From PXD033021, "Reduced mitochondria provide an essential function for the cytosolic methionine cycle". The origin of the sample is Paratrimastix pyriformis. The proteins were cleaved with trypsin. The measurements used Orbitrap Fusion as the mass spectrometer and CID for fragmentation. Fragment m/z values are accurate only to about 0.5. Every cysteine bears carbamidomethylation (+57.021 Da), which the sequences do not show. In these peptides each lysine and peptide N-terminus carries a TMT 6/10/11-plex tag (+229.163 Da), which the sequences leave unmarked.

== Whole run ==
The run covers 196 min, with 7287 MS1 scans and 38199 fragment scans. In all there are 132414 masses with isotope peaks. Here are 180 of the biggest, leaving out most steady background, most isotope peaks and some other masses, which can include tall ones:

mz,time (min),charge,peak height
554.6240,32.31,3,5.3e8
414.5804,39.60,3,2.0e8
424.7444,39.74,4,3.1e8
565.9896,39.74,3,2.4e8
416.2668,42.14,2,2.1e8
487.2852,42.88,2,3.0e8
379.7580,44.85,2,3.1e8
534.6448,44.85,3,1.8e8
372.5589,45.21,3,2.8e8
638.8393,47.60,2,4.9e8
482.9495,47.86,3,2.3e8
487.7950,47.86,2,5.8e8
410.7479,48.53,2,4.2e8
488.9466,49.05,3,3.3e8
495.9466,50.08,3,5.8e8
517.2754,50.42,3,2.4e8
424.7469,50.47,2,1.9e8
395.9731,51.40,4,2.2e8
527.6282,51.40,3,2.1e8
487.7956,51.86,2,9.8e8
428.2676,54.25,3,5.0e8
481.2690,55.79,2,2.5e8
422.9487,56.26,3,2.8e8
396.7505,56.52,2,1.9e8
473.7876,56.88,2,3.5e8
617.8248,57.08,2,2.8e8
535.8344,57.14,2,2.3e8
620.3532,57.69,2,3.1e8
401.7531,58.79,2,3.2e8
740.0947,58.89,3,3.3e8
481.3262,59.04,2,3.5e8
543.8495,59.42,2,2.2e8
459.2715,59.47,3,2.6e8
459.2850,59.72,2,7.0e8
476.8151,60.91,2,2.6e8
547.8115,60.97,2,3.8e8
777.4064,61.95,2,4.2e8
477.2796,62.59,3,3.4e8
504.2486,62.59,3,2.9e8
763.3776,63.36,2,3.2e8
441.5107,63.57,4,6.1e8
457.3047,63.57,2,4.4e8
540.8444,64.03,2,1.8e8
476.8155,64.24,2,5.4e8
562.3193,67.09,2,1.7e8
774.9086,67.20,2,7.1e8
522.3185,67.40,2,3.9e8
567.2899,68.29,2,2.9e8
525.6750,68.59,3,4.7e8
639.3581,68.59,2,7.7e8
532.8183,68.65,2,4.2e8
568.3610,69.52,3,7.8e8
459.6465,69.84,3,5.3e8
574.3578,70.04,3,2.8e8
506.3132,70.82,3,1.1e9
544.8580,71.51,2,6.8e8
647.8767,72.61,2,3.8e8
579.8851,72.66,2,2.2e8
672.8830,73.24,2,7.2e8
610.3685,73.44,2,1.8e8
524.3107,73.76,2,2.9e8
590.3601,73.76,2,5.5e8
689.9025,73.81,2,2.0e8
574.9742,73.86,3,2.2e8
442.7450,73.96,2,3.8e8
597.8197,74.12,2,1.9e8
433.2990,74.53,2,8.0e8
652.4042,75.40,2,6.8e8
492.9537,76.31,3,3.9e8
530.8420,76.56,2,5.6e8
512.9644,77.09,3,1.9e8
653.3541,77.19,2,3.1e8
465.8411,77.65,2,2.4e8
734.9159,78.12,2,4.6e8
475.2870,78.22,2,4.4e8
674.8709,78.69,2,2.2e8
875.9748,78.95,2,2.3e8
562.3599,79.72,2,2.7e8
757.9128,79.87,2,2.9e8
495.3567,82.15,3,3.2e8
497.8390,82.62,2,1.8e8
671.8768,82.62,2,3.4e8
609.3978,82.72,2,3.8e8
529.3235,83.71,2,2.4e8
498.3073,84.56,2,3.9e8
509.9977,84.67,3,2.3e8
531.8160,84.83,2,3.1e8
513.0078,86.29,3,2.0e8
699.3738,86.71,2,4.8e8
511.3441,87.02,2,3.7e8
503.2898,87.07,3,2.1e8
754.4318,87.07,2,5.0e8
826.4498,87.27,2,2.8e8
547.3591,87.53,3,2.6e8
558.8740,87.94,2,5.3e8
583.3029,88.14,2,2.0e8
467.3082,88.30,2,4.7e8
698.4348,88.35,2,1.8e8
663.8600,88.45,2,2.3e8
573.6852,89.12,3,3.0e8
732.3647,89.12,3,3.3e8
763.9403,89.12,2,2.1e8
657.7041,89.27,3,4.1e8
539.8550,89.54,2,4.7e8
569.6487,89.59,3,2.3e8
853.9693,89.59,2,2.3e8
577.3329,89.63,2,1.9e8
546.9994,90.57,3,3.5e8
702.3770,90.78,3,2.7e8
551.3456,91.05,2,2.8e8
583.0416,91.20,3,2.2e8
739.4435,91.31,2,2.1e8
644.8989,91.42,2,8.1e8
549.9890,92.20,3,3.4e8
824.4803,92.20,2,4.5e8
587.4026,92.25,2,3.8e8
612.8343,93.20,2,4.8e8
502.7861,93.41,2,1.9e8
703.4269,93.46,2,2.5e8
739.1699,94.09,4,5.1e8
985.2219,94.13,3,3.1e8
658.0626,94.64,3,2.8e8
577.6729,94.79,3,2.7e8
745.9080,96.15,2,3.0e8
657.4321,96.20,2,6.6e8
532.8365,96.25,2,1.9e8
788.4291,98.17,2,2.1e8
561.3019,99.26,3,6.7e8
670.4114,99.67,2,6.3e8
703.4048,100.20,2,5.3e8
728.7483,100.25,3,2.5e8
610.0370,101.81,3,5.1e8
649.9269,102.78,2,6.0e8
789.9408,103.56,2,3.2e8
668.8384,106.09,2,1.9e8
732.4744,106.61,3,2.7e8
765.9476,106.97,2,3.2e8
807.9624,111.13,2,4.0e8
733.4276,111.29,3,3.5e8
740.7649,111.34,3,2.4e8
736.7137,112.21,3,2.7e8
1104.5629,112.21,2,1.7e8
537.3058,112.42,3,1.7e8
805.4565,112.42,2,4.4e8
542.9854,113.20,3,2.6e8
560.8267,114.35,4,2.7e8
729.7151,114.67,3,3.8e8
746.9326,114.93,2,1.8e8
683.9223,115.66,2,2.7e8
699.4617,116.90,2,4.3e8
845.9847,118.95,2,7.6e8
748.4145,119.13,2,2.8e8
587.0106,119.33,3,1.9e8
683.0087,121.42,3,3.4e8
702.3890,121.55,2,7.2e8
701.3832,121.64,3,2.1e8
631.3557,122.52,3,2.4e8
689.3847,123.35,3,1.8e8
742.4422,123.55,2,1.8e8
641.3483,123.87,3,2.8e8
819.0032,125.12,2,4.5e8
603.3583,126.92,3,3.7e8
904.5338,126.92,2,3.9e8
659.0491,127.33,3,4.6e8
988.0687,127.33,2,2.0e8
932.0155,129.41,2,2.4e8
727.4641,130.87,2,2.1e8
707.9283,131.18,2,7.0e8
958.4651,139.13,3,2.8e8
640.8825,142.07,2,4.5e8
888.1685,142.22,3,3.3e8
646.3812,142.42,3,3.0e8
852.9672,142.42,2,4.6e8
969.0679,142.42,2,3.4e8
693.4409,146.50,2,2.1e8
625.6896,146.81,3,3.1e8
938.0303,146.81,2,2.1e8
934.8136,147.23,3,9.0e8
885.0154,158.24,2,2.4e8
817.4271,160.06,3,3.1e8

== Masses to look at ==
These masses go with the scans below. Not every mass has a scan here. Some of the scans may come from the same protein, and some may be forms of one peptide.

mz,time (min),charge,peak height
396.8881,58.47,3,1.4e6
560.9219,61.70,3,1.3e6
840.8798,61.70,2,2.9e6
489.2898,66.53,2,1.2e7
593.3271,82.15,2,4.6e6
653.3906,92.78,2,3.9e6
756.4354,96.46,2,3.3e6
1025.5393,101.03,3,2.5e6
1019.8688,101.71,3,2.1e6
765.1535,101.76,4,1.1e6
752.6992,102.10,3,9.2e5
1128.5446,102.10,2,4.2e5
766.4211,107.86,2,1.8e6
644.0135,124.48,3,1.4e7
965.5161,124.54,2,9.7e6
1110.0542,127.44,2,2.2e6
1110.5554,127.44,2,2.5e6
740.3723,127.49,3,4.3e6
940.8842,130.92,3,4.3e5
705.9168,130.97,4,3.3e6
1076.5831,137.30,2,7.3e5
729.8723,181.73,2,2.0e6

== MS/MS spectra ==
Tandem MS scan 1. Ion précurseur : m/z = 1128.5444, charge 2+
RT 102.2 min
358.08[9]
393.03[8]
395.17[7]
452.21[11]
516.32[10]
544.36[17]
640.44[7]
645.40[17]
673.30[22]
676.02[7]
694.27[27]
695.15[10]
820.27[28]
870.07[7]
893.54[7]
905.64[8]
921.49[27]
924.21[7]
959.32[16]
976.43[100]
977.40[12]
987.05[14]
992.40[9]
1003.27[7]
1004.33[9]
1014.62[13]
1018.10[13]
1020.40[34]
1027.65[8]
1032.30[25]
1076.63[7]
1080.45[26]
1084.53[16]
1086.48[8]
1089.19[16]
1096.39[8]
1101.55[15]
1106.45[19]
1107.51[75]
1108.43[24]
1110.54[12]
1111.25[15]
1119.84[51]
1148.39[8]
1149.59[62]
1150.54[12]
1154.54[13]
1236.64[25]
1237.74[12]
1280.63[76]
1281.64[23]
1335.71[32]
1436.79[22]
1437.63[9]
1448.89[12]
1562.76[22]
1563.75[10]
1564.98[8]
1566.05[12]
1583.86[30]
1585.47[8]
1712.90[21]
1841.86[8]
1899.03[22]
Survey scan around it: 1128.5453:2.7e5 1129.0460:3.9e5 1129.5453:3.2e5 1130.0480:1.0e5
Peak labels: y3 at 395.17, y6 at 694.27, y9 at 976.43, y10 at 1107.51, y11 at 1236.64, y12 at 1335.71, y13 at 1436.79, y14 at 1583.86, y15 at 1712.90, y16 at 1841.86, y17 at 1899.03, b1 at 358.08, b3 at 544.36, b4 at 673.30, b5 at 820.27, b6 at 921.49, b7 at 1020.40, b8 at 1149.59, b9 at 1280.63, b11 at 1448.89, b12 at 1562.76, a3 at 516.32, a4 at 645.40, a6 at 893.54, parent-H2O^2+ at 1119.84, y6 M+1 at 695.15, y9 M+1 at 977.40, y10 M+1 at 1108.43, b8 M+1 at 1150.54, y11 M+1 at 1237.74, b9 M+1 at 1281.64, y13 M+1 at 1437.63, b12 M+1 at 1563.75
Likeliest peptide: QGEEFTVEMPANPTTGYR
ID confidence: 99%

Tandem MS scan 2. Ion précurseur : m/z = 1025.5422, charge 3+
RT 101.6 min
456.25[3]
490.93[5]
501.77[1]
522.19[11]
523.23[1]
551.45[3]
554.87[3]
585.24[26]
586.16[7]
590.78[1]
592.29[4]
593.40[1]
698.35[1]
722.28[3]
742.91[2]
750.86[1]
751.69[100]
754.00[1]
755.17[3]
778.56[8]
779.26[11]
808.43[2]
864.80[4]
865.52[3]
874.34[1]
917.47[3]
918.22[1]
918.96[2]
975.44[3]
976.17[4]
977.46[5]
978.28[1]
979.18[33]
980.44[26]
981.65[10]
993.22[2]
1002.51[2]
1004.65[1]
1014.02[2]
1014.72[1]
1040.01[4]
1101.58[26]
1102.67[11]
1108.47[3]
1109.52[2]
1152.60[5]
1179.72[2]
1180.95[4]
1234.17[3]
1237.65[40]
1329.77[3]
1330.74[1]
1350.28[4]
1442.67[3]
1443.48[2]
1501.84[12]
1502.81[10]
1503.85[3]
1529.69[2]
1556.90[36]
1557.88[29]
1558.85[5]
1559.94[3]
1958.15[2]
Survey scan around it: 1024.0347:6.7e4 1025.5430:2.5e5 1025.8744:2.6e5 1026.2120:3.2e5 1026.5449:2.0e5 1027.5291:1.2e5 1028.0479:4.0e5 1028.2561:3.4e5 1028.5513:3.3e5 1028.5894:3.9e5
Peak labels: y5 at 585.24, y6 at 698.35, y9 at 980.44, y9^2+ at 490.93, y10 at 1108.47, y10^2+ at 554.87, y14 at 1501.84, y14^2+ at 751.69, y17^2+ at 864.80, b3 at 592.29, b7 at 1002.51, b8 at 1101.58, b12-NH3 at 1442.67, y5 M+1 at 586.16, b3 M+1 at 593.40, b8 M+1 at 1102.67, y10 M+1 at 1109.52, b12-NH3 M+1 at 1443.48, y14 M+1 at 1502.81
Likeliest peptide: YQAPGQQVPM(ox)GGLPPQAQPQGLPQGQR via the M+1 peak
ID confidence: 85%

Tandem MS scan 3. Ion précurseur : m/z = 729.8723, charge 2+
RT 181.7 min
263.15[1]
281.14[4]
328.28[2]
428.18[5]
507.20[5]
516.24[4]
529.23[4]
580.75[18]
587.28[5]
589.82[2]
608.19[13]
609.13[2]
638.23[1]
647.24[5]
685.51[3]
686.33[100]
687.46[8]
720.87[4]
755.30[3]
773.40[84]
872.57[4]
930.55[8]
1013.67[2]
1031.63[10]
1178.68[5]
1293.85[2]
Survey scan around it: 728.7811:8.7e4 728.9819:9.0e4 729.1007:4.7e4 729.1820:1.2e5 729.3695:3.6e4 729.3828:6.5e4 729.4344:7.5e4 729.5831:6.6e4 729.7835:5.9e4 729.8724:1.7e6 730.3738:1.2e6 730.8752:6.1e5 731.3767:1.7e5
Peak labels: y2 at 281.14, y3 at 428.18, y4 at 529.23, y6 at 773.40, y7 at 872.57, b3 at 587.28, b4 at 686.33, b6 at 930.55, b7 at 1031.63, b8 at 1178.68, b9 at 1293.85, y2-H2O at 263.15, y6-H2O at 755.30, b7-H2O at 1013.67, parent-H2O^2+ at 720.87, b4 M+1 at 687.46
Likeliest peptide: EDIVPFTFDF
ID confidence: 99%

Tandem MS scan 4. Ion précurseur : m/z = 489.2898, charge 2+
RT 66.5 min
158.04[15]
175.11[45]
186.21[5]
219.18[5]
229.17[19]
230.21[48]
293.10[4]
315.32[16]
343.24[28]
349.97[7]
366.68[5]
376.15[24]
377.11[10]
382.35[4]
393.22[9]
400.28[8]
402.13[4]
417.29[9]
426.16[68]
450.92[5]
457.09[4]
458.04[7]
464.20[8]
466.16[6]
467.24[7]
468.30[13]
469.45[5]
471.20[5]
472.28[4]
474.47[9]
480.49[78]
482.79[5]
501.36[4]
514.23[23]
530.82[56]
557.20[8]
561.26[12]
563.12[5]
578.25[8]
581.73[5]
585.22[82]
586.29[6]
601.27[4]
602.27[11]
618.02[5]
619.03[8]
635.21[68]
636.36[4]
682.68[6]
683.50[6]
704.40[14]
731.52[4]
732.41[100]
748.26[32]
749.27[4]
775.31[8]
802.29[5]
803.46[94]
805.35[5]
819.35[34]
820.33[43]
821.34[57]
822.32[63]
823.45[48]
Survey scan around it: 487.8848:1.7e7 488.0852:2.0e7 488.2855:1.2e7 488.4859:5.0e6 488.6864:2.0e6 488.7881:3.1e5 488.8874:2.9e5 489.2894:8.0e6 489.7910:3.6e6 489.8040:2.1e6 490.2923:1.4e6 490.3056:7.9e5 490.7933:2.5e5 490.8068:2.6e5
Peak labels: y1 at 175.11, y3 at 393.22, y4 at 464.20, y5 at 578.25, y6 at 635.21, b1 at 343.24, b2 at 400.28, b3 at 514.23, b4 at 585.22, b5 at 732.41, b6 at 803.46, y1-NH3 at 158.04, y2-NH3 at 229.17, y3-NH3 at 376.15, y5-NH3 at 561.26, b2-H2O at 382.35, a1 at 315.32, a5 at 704.40, parent-H2O^2+ at 480.49, b4 M+1 at 586.29, y6 M+1 at 636.36
Likeliest peptide: LGNAFAR
ID confidence: 99%

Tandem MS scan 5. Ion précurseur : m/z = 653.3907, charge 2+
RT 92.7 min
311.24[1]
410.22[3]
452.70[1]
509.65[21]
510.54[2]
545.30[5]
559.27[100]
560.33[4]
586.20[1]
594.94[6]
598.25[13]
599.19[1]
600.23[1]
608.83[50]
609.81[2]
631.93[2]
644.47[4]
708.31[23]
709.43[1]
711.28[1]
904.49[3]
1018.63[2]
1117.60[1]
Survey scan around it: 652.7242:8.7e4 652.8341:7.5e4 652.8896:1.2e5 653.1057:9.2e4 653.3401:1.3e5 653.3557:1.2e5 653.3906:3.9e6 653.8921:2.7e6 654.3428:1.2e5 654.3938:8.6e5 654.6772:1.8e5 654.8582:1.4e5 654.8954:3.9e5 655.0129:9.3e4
Peak labels: y6 at 598.25, b4 at 708.31, b6 at 904.49, b7^2+ at 509.65, b8 at 1117.60, b8^2+ at 559.27, b9^2+ at 608.83, parent-H2O^2+ at 644.47, y6 M+1 at 599.19, b4 M+1 at 709.43
Likeliest peptide: HEVIPVNVVA
ID confidence: 99%

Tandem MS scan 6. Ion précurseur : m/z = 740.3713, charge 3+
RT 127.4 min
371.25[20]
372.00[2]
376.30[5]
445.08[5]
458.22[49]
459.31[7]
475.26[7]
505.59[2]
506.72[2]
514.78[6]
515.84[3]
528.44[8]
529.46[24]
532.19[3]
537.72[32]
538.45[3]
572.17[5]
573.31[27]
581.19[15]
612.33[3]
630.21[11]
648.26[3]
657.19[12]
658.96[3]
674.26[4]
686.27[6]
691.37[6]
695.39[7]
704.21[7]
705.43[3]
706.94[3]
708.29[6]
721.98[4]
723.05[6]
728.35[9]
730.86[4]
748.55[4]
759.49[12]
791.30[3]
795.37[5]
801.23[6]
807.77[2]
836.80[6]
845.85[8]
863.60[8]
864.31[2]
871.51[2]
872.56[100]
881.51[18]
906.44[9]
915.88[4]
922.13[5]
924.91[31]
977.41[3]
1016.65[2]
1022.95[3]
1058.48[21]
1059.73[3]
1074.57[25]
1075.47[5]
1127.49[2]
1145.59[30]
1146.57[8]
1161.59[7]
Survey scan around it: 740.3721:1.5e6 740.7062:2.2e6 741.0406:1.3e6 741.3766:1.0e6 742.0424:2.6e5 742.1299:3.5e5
Peak labels: y3 at 371.25, y6 at 630.21, y7 at 759.49, y8 at 906.44, y10 at 1074.57, y10^2+ at 537.72, y11 at 1161.59, y11^2+ at 581.19, b7 at 1058.48, b8 at 1145.59, b10^2+ at 657.19, b11^2+ at 730.86, b12^2+ at 795.37, b15^2+ at 924.91, y6-H2O at 612.33, y4 or b2 at 458.22, y5 or y10-NH3^2+ at 529.46, y16^2+ or b14^2+ at 881.51, y10 M+1 at 1075.47, b8 M+1 at 1146.57
Likeliest peptide: VEPMDAWSPAFETASPVR
ID confidence: 99%

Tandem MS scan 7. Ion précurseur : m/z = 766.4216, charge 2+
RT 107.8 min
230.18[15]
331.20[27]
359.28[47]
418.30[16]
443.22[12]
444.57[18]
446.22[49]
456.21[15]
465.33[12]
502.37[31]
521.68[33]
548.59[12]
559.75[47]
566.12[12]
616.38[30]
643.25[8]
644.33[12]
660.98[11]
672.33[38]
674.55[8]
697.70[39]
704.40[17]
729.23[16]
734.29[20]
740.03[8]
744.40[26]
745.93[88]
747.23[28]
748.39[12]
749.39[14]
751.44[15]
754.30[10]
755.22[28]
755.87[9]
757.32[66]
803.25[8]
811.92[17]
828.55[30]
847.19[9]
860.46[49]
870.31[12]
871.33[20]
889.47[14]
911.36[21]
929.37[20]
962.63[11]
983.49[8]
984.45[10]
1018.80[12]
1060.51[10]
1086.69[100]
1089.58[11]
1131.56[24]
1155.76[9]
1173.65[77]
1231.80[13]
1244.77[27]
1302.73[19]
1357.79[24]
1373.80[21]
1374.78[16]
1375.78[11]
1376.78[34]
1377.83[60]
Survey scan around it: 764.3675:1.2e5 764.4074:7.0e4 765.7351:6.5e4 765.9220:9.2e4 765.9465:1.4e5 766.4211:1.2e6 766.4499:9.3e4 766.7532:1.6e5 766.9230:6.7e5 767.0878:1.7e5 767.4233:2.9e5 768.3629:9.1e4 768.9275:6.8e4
Peak labels: y6 at 704.40, y8 at 860.46, y10 at 1086.69, y11 at 1173.65, b1 at 359.28, b2 at 446.22, b4 at 672.33, b5 at 729.23, b6 at 828.55, b7 at 929.37, b8 at 1060.51, b9 at 1131.56, b10 at 1244.77, b11 at 1357.79, b7-H2O at 911.36, a1 at 331.20, a2 at 418.30, a4 at 644.33, parent-H2O^2+ at 757.32
Likeliest peptide: ESPEGVTMALLR
ID confidence: 99%

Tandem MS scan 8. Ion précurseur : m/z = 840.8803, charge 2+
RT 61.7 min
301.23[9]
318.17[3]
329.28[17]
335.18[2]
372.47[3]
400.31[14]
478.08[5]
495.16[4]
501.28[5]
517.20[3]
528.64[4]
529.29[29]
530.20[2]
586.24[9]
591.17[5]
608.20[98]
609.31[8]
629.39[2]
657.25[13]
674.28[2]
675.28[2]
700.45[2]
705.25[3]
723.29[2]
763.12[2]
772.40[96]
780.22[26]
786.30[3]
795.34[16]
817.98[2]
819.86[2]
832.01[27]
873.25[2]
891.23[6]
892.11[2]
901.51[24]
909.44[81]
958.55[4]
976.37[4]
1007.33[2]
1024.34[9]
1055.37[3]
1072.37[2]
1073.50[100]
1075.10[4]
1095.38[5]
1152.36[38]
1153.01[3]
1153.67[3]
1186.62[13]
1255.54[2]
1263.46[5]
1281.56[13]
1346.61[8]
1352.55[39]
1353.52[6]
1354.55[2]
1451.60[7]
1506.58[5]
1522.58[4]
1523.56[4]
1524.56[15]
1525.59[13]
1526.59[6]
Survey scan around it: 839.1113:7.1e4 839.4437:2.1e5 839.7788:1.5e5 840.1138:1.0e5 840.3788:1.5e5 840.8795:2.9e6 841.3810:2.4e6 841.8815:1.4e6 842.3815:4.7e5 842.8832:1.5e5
Peak labels: y2 at 335.18, y3 at 495.16, y4 at 608.20, y5 at 723.29, y6 at 780.22, y7 at 909.44, y8 at 1024.34, y9 at 1095.38, y10 at 1152.36, y11 at 1281.56, y12 at 1352.55, b1 at 329.28, b2 at 400.31, b3 at 529.29, b4 at 586.24, b5 at 657.25, b6 at 772.40, b7 at 901.51, b8 at 958.55, b9 at 1073.50, b10 at 1186.62, b11 at 1346.61, b12 at 1506.58, y2-NH3 at 318.17, y3-NH3 at 478.08, y4-NH3 at 591.17, y5-H2O at 705.25, y8-NH3 at 1007.33, y11-H2O at 1263.46, a1 at 301.23, a3 at 501.28, a5 at 629.39, parent-H2O^2+ at 832.01, b3 M+1 at 530.20, y4 M+1 at 609.31, y12 M+1 at 1353.52
Likeliest peptide: VAEGADEGDLCCR
ID confidence: 99%

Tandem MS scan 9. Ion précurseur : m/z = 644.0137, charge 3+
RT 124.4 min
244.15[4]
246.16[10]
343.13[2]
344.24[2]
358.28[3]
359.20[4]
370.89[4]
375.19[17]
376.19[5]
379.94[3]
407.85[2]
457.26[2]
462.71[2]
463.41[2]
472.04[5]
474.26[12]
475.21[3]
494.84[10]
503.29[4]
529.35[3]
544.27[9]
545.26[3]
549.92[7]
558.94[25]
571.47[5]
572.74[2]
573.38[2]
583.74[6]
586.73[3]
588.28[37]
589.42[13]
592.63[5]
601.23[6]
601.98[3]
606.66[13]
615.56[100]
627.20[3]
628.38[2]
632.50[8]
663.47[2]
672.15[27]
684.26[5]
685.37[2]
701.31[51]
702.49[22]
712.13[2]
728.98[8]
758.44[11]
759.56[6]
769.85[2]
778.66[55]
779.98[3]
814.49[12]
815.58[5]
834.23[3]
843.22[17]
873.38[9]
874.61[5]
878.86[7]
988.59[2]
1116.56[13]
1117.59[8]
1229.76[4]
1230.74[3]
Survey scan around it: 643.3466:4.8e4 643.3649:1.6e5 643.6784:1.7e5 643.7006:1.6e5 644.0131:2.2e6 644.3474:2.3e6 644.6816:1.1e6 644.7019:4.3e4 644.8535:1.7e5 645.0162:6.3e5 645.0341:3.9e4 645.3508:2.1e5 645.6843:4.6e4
Peak labels: y2 at 246.16, y3 at 375.19, y4 at 474.26, y5 at 588.28, y6 at 701.31, y7 at 814.49, y7^2+ at 407.85, y9^2+ at 529.35, y10^2+ at 586.73, b1 at 358.28, b2 at 544.27, b4 at 758.44, b5 at 873.38, b6 at 988.59, b6^2+ at 494.84, b7 at 1116.56, b7^2+ at 558.94, b8 at 1229.76, b8^2+ at 615.56, b9^2+ at 672.15, b10^2+ at 728.98, b11^2+ at 778.66, b12^2+ at 843.22, y4-NH3 at 457.26, y3 M+1 at 376.19, y4 M+1 at 475.21, b2 M+1 at 545.26, y5 M+1 at 589.42, y6 M+1 at 702.49, b4 M+1 at 759.56, y7 M+1 at 815.58, b7 M+1 at 1117.59, b8 M+1 at 1230.74
Likeliest peptide: QWTLDDQLLNVEAR
ID confidence: 99%

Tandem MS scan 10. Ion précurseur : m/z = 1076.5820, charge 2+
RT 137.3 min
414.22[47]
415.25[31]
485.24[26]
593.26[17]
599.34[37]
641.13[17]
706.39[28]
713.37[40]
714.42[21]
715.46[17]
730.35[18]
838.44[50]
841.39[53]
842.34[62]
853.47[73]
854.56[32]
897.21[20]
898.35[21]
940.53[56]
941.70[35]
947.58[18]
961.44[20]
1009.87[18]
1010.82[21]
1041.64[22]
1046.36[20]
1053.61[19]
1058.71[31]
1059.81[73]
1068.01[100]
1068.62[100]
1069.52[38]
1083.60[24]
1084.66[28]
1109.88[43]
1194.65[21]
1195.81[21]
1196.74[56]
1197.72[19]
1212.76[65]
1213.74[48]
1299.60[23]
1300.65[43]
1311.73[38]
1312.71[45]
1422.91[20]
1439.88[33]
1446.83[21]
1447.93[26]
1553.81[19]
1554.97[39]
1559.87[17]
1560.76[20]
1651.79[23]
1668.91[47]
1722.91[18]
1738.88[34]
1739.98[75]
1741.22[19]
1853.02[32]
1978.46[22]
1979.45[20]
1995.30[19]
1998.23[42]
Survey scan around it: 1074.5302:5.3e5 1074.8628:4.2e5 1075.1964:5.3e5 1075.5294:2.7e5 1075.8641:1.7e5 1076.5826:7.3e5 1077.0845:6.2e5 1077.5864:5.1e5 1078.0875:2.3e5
Peak labels: y5 at 593.26, y6 at 706.39, y7 at 853.47, y9 at 1083.60, y10 at 1212.76, y11 at 1311.73, y12 at 1439.88, y13 at 1553.81, y15 at 1738.88, b2 at 414.22, b3 at 485.24, b4 at 599.34, b5 at 713.37, b6 at 841.39, b7 at 940.53, b10 at 1299.60, b11 at 1446.83, b12 at 1559.87, y10-H2O at 1194.65, parent-H2O^2+ at 1068.01, b5 M+1 at 714.42, y7 M+1 at 854.56, b7 M+1 at 941.70, y10 M+1 at 1213.74, b12 M+1 at 1560.76
Likeliest peptide: AIANNQVETEFLAAYLR
ID confidence: 99%

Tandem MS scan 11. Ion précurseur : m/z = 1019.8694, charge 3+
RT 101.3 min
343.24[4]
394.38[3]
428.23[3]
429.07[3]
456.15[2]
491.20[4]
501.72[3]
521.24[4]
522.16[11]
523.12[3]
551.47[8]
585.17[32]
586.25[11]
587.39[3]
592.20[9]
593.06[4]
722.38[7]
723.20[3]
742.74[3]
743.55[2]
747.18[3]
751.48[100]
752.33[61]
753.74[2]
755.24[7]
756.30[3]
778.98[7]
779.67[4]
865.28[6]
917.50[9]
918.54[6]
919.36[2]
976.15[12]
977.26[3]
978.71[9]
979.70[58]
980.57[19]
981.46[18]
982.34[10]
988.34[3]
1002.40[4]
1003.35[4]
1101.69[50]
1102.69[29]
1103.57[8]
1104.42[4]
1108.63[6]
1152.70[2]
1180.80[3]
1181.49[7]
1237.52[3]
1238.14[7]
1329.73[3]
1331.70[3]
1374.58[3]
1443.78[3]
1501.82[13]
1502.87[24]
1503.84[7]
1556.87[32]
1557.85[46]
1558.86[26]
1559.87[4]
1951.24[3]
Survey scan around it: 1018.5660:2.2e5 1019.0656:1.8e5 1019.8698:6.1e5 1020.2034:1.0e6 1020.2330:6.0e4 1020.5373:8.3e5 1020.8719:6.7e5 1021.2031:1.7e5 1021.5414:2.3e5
Peak labels: y5 at 585.17, y9 at 980.57, y10 at 1108.63, y14 at 1501.82, y14^2+ at 751.48, y17^2+ at 865.28, y19^2+ at 978.71, b2 at 521.24, b3 at 592.20, b8 at 1101.69, b10 at 1329.73, b12 at 1443.78, b13 at 1556.87, b13^2+ at 778.98, y3-NH3 at 343.24, y5 M+1 at 586.25, b3 M+1 at 593.06, b8 M+1 at 1102.69
Likeliest peptide: YQAPGQQVPMGGLPPQAQPQGLPQGQR
ID confidence: 90%

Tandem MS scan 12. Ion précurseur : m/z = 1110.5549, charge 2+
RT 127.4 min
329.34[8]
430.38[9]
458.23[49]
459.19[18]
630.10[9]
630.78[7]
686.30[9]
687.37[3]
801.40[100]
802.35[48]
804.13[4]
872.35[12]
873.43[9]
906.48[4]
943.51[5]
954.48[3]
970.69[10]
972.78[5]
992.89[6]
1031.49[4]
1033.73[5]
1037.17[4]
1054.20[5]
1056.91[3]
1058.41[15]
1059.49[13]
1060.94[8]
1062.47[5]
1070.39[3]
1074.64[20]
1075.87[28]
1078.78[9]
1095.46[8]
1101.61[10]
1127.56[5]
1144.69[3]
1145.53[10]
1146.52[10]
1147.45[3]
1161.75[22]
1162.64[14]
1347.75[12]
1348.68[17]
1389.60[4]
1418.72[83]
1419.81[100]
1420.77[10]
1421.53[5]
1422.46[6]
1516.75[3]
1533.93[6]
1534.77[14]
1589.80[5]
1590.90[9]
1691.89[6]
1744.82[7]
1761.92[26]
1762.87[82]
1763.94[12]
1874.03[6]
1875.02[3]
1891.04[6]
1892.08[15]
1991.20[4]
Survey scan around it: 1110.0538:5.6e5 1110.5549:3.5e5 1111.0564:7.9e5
Peak labels: y6 at 630.10, y8 at 906.48, y10 at 1074.64, y11 at 1161.75, y12 at 1347.75, y13 at 1418.72, y14 at 1533.93, y17 at 1891.04, b1 at 329.34, b4 at 686.30, b5 at 801.40, b6 at 872.35, b7 at 1058.41, b8 at 1145.53, b12 at 1589.80, y11-NH3 at 1144.69, y14-NH3 at 1516.75, y17-NH3 at 1874.03, b8-H2O at 1127.56, a2 at 430.38, y4 or b2 at 458.23, y16 or b14 at 1761.92, b4 M+1 at 687.37, b5 M+1 at 802.35, y11 M+1 at 1162.64, y17-NH3 M+1 at 1875.02
Likeliest peptide: VEPMDAWSPAFETASPVR via the M+1 peak
ID confidence: 99%

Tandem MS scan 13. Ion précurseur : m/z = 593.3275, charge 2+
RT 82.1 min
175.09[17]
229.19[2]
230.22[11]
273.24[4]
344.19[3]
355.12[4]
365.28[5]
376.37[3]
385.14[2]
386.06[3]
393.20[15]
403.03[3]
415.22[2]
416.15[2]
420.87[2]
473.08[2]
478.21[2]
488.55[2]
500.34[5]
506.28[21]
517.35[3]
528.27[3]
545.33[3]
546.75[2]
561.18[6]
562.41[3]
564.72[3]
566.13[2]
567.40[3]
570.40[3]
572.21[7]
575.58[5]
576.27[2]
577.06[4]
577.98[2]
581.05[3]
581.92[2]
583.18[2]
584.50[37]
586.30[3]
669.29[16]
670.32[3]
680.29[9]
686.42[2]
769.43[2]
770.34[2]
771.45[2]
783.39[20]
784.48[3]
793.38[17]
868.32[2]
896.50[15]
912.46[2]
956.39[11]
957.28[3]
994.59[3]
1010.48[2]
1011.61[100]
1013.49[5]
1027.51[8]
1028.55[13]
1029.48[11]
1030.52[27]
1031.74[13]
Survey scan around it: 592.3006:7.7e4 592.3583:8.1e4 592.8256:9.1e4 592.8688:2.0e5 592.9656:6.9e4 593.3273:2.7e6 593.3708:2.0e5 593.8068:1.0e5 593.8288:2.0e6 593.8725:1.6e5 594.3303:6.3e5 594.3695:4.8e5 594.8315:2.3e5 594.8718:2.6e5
Peak labels: y1 at 175.09, y4 at 517.35, y5 at 680.29, y6 at 793.38, b1 at 393.20, b2 at 506.28, b3 at 669.29, b4 at 783.39, b5 at 896.50, b6 at 1011.61, y3-H2O at 385.14, a1 at 365.28, a2 at 478.21, parent-H2O^2+ at 584.50, b3 M+1 at 670.32, b4 M+1 at 784.48
Likeliest peptide: YLYNLDR
ID confidence: 99%

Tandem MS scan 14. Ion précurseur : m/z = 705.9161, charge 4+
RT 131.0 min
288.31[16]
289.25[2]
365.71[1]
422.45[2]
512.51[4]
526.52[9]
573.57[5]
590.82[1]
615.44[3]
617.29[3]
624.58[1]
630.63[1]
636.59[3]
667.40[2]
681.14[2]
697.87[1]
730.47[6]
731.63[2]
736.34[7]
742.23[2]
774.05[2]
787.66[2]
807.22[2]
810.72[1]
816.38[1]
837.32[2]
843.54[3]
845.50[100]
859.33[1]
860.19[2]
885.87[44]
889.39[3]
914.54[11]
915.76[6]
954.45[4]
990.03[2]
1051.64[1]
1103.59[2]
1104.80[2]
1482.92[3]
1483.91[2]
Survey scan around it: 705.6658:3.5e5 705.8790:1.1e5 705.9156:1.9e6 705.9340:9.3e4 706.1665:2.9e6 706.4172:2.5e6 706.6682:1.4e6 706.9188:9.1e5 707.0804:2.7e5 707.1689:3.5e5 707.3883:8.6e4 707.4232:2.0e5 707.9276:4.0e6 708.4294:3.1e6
Peak labels: y2 at 288.31, y5 at 615.44, y9 at 1103.59, y13^2+ at 885.87, y14^3+ at 636.59, y15^2+ at 990.03, b4 at 617.29, b6 at 843.54, b6^2+ at 422.45, b7 at 914.54, b8 at 1051.64, b8^2+ at 526.52, b12^3+ at 573.57, b16^3+ at 736.34, b19^3+ at 845.50
Likeliest peptide: STQALLAHPVLKPFEDLVDLR
ID confidence: 99%

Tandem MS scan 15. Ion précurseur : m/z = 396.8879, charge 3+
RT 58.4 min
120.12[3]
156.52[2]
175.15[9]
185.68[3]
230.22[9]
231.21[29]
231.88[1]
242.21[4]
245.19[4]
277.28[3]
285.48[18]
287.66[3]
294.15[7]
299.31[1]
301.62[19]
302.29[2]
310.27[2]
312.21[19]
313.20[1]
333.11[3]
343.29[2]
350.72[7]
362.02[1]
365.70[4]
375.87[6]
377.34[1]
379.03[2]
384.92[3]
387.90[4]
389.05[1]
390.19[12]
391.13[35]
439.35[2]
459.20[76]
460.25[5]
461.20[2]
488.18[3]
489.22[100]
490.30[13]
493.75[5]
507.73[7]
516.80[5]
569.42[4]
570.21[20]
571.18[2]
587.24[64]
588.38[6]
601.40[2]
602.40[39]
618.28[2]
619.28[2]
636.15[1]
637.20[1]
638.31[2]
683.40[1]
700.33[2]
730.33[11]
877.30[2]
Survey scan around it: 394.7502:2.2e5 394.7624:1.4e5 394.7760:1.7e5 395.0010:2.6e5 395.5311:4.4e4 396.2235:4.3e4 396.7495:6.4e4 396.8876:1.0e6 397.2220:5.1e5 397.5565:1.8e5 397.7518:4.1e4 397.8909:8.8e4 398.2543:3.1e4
Peak labels: y1 at 175.15, y2 at 312.21, y3 at 459.20, y3^2+ at 230.22, y4 at 587.24, y5 at 700.33, y5^2+ at 350.72, b1 at 390.19, b2 at 489.22, b3 at 602.40, b3^2+ at 301.62, b4 at 730.33, b4^2+ at 365.70, b6^2+ at 507.73, y4-NH3 at 570.21, parent-H2O^3+ at 391.13, F immonium at 120.12, y3 M+1 at 460.25, b2 M+1 at 490.30, y4-NH3 M+1 at 571.18, y4 M+1 at 588.38
Likeliest peptide: CVLQFHR
ID confidence: 99%

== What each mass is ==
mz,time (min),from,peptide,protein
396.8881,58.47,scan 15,CVLQFHR,Uncharacterized protein (A0ABQ8UMQ0)
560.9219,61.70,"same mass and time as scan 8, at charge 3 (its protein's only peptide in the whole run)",VAEGADEGDLCCR,N-acetyl-D-glucosamine kinase (A0ABQ8UPH5) (rests on one peptide)
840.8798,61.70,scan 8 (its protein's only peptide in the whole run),VAEGADEGDLCCR,N-acetyl-D-glucosamine kinase (A0ABQ8UPH5) (rests on one peptide)
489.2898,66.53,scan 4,LGNAFAR,Nuclear transport factor 2 (A0ABQ8UTJ8)
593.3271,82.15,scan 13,YLYNLDR,Dynein heavy chain 5 (A0ABQ8UM14)
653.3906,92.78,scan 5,HEVIPVNVVA,Proteinase inhibitor I42 chagasin domain-containing protein (A0ABQ8UJG0)
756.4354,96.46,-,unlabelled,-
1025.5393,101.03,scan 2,YQAPGQQVPM(ox)GGLPPQAQPQGLPQGQR via the M+1 peak,Nuclear transport factor 2 (A0ABQ8UTJ8)
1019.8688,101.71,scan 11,YQAPGQQVPMGGLPPQAQPQGLPQGQR,Nuclear transport factor 2 (A0ABQ8UTJ8)
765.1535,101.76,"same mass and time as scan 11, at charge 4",YQAPGQQVPMGGLPPQAQPQGLPQGQR,Nuclear transport factor 2 (A0ABQ8UTJ8)
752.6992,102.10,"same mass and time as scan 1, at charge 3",QGEEFTVEMPANPTTGYR,Proteinase inhibitor I42 chagasin domain-containing protein (A0ABQ8UJG0)
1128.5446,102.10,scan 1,QGEEFTVEMPANPTTGYR,Proteinase inhibitor I42 chagasin domain-containing protein (A0ABQ8UJG0)
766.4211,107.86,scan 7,ESPEGVTMALLR,Nuclear transport factor 2 (A0ABQ8UTJ8)
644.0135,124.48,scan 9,QWTLDDQLLNVEAR,Nuclear transport factor 2 (A0ABQ8UTJ8)
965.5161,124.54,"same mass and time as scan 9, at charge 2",QWTLDDQLLNVEAR,Nuclear transport factor 2 (A0ABQ8UTJ8)
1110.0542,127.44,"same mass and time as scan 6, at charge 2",VEPMDAWSPAFETASPVR,Uncharacterized protein (A0ABQ8UMQ0)
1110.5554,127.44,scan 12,VEPMDAWSPAFETASPVR via the M+1 peak,Uncharacterized protein (A0ABQ8UMQ0)
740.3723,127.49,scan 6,VEPMDAWSPAFETASPVR,Uncharacterized protein (A0ABQ8UMQ0)
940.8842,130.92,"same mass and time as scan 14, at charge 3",STQALLAHPVLKPFEDLVDLR,Uncharacterized protein (A0ABQ8UMQ0)
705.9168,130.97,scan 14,STQALLAHPVLKPFEDLVDLR,Uncharacterized protein (A0ABQ8UMQ0)
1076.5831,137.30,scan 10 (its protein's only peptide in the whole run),AIANNQVETEFLAAYLR,E3 ubiquitin-protein ligase CHFR (A0ABQ8UN56) (rests on one peptide)
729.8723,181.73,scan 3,EDIVPFTFDF,Uncharacterized protein (A0ABQ8UMQ0)

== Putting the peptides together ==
- Scans 1 and 5: 2 peptides of Proteinase inhibitor I42 chagasin domain-containing protein (PAPYR_5231, A0ABQ8UJG0). These scans cover residues 25-42 and 124-133 of its 133 residues.
- Scans 2, 4, 7, 9 and 11: 4 peptides of Nuclear transport factor 2 (PAPYR_1340, A0ABQ8UTJ8). These scans cover residues 8-14, 335-360 and 378-404 of its 470 residues.
- Scans 3, 6, 12, 14 and 15: 4 peptides of Uncharacterized protein (PAPYR_3497, A0ABQ8UMQ0). These scans cover residues 6-12, 335-373 and 617-626 of its 626 residues.